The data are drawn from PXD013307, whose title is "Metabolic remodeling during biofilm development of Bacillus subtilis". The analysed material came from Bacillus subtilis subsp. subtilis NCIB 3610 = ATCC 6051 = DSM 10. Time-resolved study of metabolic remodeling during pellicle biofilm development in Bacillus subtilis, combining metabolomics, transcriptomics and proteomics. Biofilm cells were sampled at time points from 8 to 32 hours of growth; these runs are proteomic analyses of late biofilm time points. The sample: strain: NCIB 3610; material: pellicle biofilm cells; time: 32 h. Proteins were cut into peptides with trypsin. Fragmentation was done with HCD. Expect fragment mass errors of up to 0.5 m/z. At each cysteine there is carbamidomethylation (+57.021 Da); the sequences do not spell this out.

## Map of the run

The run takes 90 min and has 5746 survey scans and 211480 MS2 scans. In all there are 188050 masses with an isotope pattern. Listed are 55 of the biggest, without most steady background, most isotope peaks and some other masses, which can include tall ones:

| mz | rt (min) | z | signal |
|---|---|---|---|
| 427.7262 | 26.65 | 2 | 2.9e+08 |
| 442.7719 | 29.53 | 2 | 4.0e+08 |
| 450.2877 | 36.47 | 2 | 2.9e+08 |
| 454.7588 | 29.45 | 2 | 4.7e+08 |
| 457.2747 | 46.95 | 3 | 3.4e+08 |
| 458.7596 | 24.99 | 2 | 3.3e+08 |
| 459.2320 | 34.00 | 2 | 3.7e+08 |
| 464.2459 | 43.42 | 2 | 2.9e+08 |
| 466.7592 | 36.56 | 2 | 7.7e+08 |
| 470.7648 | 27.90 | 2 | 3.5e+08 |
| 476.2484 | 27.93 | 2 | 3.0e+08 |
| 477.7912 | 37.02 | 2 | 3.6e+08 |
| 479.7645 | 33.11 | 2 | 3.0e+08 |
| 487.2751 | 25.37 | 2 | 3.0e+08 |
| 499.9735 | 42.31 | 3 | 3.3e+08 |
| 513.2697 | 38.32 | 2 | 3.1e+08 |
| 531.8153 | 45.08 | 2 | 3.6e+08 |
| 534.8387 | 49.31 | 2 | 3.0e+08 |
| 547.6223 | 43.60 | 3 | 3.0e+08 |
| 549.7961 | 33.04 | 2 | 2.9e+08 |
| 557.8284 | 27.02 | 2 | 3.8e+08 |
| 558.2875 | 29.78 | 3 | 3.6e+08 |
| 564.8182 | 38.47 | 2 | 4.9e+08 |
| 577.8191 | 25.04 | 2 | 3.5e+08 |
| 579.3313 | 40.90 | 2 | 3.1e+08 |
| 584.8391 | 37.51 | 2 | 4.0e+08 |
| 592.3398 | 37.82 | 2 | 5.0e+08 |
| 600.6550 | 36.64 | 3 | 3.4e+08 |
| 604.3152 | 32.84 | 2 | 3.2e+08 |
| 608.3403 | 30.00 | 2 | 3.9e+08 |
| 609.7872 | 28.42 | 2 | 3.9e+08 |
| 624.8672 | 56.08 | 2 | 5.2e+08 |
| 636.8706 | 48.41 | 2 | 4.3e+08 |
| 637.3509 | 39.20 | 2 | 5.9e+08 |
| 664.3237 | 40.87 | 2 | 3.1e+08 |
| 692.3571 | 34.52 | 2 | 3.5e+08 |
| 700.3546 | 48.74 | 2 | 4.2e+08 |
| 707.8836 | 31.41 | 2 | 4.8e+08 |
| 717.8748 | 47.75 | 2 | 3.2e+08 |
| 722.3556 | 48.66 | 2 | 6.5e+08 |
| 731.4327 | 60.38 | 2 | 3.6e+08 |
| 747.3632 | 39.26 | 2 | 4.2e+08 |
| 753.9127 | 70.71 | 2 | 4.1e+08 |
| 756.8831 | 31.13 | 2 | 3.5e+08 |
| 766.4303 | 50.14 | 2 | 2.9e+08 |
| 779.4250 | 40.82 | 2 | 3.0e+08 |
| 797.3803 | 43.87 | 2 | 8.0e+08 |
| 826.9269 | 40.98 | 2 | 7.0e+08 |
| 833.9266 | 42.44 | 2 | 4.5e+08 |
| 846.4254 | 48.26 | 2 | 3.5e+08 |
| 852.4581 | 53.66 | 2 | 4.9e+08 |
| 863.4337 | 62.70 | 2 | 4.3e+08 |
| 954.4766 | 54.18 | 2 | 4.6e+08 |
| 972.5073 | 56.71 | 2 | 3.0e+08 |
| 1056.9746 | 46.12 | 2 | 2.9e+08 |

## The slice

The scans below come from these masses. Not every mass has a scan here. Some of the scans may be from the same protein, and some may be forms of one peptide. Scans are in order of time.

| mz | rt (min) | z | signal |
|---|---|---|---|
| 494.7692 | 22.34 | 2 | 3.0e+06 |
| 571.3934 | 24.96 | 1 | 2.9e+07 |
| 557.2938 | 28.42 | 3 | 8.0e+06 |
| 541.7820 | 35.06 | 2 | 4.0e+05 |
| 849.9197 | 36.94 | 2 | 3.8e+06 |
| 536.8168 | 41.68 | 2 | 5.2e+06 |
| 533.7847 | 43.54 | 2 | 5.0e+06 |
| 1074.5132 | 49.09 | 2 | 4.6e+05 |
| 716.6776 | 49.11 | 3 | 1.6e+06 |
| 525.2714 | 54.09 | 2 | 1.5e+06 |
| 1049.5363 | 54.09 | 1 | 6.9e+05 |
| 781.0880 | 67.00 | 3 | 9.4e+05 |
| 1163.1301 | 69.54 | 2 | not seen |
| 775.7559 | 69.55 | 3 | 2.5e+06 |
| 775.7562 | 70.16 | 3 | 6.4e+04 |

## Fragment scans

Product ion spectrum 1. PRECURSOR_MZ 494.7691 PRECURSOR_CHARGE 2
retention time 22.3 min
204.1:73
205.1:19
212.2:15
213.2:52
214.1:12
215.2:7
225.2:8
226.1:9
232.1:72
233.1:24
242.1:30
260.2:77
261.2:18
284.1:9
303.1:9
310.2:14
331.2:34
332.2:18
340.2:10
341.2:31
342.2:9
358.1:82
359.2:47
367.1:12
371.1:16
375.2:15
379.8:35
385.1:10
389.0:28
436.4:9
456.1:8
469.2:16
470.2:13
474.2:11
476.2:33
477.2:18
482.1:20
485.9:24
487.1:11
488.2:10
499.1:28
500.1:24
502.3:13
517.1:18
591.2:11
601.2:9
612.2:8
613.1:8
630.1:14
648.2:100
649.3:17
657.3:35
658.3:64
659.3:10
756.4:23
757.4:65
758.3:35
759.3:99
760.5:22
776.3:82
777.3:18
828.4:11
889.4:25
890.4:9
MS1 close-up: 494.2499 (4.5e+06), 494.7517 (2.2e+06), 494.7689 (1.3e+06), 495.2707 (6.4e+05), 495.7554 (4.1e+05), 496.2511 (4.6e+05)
Best candidate: VLQGDTDIK
Assignment confidence: 99%
Peak annotations: 260.2 y2 | 375.2 y3 | 476.2 y4 | 591.2 y5 | 648.2 y6 | 776.3 y7 | 889.4 y8 | 213.2 b2 | 341.2 b3 | 242.1 y2-18 | 485.9 parent-18^2+ | 649.3 y6 iso1 | 777.3 y7 iso1 | 890.4 y8 iso1

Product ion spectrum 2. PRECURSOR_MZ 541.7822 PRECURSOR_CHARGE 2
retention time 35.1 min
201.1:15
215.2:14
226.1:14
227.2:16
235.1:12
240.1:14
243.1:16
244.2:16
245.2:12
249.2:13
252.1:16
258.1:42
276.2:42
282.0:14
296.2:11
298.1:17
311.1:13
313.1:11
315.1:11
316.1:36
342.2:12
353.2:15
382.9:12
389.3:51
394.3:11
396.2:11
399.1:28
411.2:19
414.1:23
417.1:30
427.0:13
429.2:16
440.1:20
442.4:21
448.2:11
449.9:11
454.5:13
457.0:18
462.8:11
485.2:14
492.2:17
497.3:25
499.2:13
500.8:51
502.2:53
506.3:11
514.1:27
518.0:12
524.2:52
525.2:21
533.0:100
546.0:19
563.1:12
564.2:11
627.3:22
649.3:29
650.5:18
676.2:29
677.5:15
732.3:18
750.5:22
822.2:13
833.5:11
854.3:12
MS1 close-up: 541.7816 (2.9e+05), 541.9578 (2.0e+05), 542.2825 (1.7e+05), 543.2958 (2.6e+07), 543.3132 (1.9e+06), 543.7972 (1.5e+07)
Best candidate: QGM[Oxidation]TFLLEK
Assignment confidence: 99%
Peak annotations: 276.2 y2 | 389.3 y3 | 502.2 y4 | 649.3 y5 | 750.5 y6 | 315.1 b3-18 | 316.1 b3-17 | 417.1 b4-17 | 533.0 parent-18^2+

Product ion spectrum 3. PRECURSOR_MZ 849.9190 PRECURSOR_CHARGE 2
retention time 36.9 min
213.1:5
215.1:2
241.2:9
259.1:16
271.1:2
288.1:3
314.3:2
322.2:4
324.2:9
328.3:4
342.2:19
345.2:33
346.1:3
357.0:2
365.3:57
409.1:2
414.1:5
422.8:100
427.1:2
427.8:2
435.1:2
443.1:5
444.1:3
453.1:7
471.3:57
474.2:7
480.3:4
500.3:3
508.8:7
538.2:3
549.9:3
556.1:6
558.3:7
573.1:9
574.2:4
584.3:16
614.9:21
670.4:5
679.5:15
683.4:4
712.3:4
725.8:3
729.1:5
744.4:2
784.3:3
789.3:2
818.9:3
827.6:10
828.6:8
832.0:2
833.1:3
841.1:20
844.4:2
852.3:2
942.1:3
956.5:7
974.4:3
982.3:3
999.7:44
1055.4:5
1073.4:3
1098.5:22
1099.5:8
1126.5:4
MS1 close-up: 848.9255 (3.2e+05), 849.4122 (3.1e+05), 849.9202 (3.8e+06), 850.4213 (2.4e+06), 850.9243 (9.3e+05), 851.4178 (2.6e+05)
Best candidate: [Gln->pyro-Glu]-QTEEIVGDDRVEGLR
Assignment confidence: 99%
Peak annotations: 288.1 y2 | 345.2 y3 | 474.2 y4 | 573.1 y5 | 844.4 y7 | 422.8 y7^2+ | 614.9 y11^2+ | 679.5 y12^2+ | 213.1 b2 | 342.2 b3 | 471.3 b4 | 584.3 b5 | 683.4 b6 | 1126.5 b10 | 328.3 y3-17 | 324.2 b3-18 | 453.1 b4-18 | 314.3 a3 | 443.1 a4 | 827.6 y7-17 or a8 | 1098.5 y10-17 or a10 | 841.1 parent-18^2+ | 574.2 y5 iso1

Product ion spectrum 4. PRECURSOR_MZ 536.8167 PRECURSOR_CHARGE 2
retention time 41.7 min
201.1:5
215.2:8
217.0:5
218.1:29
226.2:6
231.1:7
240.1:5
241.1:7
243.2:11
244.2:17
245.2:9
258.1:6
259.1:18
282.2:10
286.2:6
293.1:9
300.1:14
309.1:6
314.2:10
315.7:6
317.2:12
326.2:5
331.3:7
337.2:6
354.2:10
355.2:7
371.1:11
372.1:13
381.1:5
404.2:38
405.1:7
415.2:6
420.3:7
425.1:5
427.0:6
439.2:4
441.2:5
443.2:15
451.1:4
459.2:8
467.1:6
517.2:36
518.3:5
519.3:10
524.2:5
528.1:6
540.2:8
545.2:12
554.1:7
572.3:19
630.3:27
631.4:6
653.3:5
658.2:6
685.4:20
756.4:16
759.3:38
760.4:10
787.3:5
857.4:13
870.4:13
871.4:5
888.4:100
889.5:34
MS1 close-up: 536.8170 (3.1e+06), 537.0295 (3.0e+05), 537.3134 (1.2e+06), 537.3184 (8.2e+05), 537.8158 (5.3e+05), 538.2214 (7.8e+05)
Best candidate: AIEEILSVAK
Assignment confidence: 99%
Peak annotations: 218.1 y2 | 317.2 y3 | 404.2 y4 | 517.2 y5 | 259.1 y5^2+ | 630.3 y6 | 759.3 y7 | 888.4 y8 | 314.2 b3 | 443.2 b4 | 756.4 b7 | 201.1 y2-17 | 300.1 y3-17 | 870.4 y8-18 | 425.1 b4-18 | 286.2 a3 | 415.2 a4 | 405.1 y4 iso1 | 518.3 y5 iso1 | 631.4 y6 iso1 | 760.4 y7 iso1 | 889.5 y8 iso1

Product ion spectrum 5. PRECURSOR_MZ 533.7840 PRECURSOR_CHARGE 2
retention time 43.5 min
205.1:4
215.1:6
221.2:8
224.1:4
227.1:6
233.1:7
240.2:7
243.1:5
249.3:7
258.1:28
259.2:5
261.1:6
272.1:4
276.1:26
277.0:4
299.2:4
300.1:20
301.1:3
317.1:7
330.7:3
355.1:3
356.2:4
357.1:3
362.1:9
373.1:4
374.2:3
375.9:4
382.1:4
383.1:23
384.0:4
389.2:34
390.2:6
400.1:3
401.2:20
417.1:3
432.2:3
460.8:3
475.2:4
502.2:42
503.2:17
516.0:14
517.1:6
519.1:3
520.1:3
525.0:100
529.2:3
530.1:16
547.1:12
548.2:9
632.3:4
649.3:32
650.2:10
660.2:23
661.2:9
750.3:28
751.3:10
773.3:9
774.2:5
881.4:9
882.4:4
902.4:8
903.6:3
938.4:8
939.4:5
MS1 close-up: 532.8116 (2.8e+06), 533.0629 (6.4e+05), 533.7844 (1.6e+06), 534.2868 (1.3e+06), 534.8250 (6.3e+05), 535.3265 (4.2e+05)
Relative to scan 2, the neutral mass is about 16.00 Da lighter. Shared peaks include scan 2's y2, y3, y4, y5 and y6.
Best candidate: QGMTFLLEK
Assignment confidence: 99%
Peak annotations: 276.1 y2 | 389.2 y3 | 502.2 y4 | 649.3 y5 | 750.3 y6 | 881.4 y7 | 938.4 y8 | 317.1 b3 | 258.1 y2-18 | 632.3 y5-17 | 300.1 b3-17 | 400.1 b4-18 | 547.1 b5-18 | 660.2 b6-18 | 773.3 b7-18 | 902.4 b8-18 | 525.0 parent-18^2+ | 390.2 y3 iso1 | 503.2 y4 iso1 | 650.2 y5 iso1 | 751.3 y6 iso1 | 882.4 y7 iso1 | 903.6 b8-18 iso1 | 939.4 y8 iso1

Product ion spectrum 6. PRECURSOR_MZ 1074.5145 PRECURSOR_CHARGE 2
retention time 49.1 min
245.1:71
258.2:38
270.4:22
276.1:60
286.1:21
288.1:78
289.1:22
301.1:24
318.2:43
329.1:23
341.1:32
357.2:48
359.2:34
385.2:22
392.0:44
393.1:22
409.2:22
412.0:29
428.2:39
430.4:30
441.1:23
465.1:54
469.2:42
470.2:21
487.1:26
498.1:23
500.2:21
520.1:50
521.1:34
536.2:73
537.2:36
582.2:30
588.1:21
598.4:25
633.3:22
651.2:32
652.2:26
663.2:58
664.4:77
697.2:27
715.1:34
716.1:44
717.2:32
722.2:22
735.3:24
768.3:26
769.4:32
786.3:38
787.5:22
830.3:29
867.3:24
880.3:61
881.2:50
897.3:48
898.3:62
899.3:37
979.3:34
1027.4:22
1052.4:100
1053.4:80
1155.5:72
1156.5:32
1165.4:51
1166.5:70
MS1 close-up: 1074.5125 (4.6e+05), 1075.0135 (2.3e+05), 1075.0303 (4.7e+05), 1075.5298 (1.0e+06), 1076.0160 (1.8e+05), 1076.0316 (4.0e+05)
Best candidate: DEFQITIFGAEPHPNYNR
Assignment confidence: 90%
Peak annotations: 289.1 y2 | 663.2 y5 | 897.3 y7 | 651.2 y11^2+ | 392.0 b3 | 520.1 b4 | 633.3 b5 | 830.3 b7-17

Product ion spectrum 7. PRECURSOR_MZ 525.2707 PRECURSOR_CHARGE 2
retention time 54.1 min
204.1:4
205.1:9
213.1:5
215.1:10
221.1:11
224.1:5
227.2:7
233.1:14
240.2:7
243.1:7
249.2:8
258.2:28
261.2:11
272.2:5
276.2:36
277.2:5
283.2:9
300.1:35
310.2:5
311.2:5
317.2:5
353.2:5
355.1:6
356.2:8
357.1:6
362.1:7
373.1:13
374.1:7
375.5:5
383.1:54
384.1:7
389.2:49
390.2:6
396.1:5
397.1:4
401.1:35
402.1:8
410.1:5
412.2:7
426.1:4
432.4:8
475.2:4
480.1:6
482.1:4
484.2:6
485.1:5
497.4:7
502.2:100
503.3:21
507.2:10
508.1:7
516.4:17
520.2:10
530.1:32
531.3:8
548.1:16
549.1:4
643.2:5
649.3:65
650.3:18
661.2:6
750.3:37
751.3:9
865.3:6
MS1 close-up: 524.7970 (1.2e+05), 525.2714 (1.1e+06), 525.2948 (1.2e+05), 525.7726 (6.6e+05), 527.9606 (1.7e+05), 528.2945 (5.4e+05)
Relative to scan 5, the neutral mass is about 17.03 Da lighter. Shared peaks include that scan's y2, y3, y4, y5 and y6. Moved by the same mass: scan 5's b3 to 300.1.
Best candidate: [Gln->pyro-Glu]-QGMTFLLEK
Assignment confidence: 99%
Peak annotations: 276.2 y2 | 389.2 y3 | 502.2 y4 | 649.3 y5 | 750.3 y6 | 300.1 b3 | 401.1 b4 | 548.1 b5 | 661.2 b6 | 258.2 y2-18 | 484.2 y4-18 | 383.1 b4-18 | 530.1 b5-18 | 643.2 b6-18 | 373.1 a4 | 520.2 a5 | 516.4 parent-18^2+ | 390.2 y3 iso1 | 402.1 b4 iso1 | 503.3 y4 iso1 | 549.1 b5 iso1 | 650.3 y5 iso1 | 751.3 y6 iso1

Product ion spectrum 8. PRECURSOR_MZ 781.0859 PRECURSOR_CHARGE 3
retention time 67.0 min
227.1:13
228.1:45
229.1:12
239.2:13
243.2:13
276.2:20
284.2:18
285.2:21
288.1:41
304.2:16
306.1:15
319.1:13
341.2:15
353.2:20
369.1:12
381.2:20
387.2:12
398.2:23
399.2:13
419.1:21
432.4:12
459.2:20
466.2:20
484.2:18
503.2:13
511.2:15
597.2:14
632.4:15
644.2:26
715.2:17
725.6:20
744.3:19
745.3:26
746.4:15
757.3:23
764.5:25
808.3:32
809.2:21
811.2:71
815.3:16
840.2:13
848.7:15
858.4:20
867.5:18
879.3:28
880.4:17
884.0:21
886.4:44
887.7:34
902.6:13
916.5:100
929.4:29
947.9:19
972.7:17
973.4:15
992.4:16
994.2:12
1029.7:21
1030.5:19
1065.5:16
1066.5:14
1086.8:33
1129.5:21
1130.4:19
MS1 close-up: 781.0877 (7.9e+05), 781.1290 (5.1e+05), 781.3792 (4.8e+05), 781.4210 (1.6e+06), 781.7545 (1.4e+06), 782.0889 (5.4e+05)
Best candidate: GLLNLGMDVSVIHLAPFLM[Oxidation]ER
Assignment confidence: 98%
Peak annotations: 304.2 y2 | 808.3 y6 | 879.3 y7 | 992.4 y8 | 1129.5 y9 | 715.2 y12^2+ | 764.5 y13^2+ | 887.7 y15^2+ | 972.7 y17^2+ | 1029.7 y18^2+ | 284.2 b3 | 398.2 b4 | 511.2 b5 | 809.2 y6 iso1 | 880.4 y7 iso1

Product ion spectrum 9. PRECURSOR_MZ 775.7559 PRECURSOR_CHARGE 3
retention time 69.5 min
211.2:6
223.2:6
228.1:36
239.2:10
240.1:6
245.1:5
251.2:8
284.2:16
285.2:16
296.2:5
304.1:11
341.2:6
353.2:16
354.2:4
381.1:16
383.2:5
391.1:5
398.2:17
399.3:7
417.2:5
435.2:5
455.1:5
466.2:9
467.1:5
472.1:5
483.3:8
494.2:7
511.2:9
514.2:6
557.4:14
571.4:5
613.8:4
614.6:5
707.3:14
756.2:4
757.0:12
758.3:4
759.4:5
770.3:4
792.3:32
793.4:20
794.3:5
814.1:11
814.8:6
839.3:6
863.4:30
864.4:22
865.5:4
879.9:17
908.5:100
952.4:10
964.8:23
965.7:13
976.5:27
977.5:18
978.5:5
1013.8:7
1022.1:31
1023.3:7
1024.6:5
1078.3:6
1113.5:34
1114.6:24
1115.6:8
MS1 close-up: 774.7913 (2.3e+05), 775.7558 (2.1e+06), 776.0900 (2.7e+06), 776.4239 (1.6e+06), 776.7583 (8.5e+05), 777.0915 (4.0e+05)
Relative to scan 8, the neutral mass is about 15.99 Da lighter. The peaks in common include scan 8's b3, b4, b5 and y2. Shifted by that mass, divided by the ion's charge: that scan's y6 to 792.3, y7 to 863.4, y8 to 976.5, y9 to 1113.5, y12^2+ to 707.3.
Best candidate: GLLNLGMDVSVIHLAPFLMER
Assignment confidence: 99%
Peak annotations: 304.1 y2 | 435.2 y3 | 792.3 y6 | 863.4 y7 | 976.5 y8 | 1113.5 y9 | 557.4 y9^2+ | 613.8 y10^2+ | 707.3 y12^2+ | 814.1 y14^2+ | 879.9 y15^2+ | 908.5 y16^2+ | 964.8 y17^2+ | 284.2 b3 | 398.2 b4 | 511.2 b5 | 381.1 b4-17 | 494.2 b5-17 | 483.3 a5 | 793.4 y6 iso1 | 977.5 y8 iso1 | 1114.6 y9 iso1

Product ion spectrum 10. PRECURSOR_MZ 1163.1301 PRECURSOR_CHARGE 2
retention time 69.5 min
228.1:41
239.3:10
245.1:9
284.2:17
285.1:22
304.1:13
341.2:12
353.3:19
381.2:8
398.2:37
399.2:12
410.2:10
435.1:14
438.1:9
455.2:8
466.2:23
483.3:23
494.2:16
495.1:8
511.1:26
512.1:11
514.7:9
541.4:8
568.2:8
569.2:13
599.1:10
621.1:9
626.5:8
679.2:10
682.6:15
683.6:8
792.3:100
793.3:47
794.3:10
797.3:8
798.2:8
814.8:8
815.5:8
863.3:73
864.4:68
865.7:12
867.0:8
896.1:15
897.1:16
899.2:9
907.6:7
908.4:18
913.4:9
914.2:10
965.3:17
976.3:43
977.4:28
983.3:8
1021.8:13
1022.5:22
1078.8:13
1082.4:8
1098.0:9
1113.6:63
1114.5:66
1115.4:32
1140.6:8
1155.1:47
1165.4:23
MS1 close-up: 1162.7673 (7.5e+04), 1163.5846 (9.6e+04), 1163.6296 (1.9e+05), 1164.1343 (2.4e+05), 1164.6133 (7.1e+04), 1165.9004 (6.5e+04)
Same neutral mass as scan 9, at another charge and at about the same time. Shared peaks include that scan's b4, b5, y2, y3, y6, y7, y8 and y9.
Best candidate: GLLNLGMDVSVIHLAPFLMER
Assignment confidence: 99%
Peak annotations: 304.1 y2 | 435.1 y3 | 792.3 y6 | 863.3 y7 | 976.3 y8 | 1113.6 y9 | 284.2 b3 | 398.2 b4 | 511.1 b5 | 568.2 b6 | 913.4 b9 | 381.2 b4-17 | 494.2 b5-17 | 797.3 b8-17 | 983.3 b10-17 | 1082.4 b11-17 | 483.3 a5 | 1155.1 parent-17^2+ | 399.2 b4 iso1 | 512.1 b5 iso1 | 793.3 y6 iso1 | 977.4 y8 iso1

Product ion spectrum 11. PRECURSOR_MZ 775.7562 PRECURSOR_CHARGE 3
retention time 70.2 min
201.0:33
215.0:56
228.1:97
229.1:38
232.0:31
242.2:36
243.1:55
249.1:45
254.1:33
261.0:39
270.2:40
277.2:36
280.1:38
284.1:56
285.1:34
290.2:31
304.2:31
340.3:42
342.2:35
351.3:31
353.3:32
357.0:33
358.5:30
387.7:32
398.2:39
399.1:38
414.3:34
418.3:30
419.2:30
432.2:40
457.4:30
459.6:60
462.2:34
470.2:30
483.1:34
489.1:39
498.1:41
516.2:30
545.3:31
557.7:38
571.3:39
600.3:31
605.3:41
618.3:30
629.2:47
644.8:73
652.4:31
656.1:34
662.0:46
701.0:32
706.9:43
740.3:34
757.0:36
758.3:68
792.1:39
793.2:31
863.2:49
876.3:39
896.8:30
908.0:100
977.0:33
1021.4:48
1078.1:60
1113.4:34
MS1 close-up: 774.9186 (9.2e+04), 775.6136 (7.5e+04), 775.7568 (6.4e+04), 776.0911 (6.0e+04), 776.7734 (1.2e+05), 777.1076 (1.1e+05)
Same precursor as scan 9. Recurring here: that scan's b3, b4, y2, y7, y9, y12^2+ and y16^2+.
Best candidate: GLLNLGMDVSVIHLAPFLMER
Assignment confidence: 99%
Peak annotations: 304.2 y2 | 863.2 y7 | 1113.4 y9 | 706.9 y12^2+ | 908.0 y16^2+ | 1021.4 y18^2+ | 1078.1 y19^2+ | 284.1 b3 | 398.2 b4

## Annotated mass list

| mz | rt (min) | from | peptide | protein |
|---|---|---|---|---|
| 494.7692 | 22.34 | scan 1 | VLQGDTDIK | nasD |
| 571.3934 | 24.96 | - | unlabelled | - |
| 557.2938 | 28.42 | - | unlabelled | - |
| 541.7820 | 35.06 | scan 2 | QGM[Oxidation]TFLLEK | nasD |
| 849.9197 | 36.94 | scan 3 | [Gln->pyro-Glu]-QTEEIVGDDRVEGLR | nasD |
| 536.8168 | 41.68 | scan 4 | AIEEILSVAK | nasD |
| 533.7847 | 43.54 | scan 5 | QGMTFLLEK | nasD |
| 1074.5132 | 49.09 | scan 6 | DEFQITIFGAEPHPNYNR | nasD |
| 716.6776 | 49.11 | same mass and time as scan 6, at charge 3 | DEFQITIFGAEPHPNYNR | nasD |
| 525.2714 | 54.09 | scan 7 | [Gln->pyro-Glu]-QGMTFLLEK | nasD |
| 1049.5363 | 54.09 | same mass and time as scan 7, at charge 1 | [Gln->pyro-Glu]-QGMTFLLEK | nasD |
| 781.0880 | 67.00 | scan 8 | GLLNLGMDVSVIHLAPFLM[Oxidation]ER | nasD |
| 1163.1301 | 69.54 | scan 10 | GLLNLGMDVSVIHLAPFLMER | nasD |
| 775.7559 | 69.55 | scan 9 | GLLNLGMDVSVIHLAPFLMER | nasD |
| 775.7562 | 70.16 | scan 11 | GLLNLGMDVSVIHLAPFLMER | nasD |

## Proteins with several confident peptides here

- Scans 1, 2, 3, 4, 5, 6, 7, 8, 9, 10 and 11: 6 peptides of Nitrite reductase [NAD(P)H] (nasD, P42435). These scans cover residues 18-45, 51-59, 163-183 and 200-223 of its 805 residues.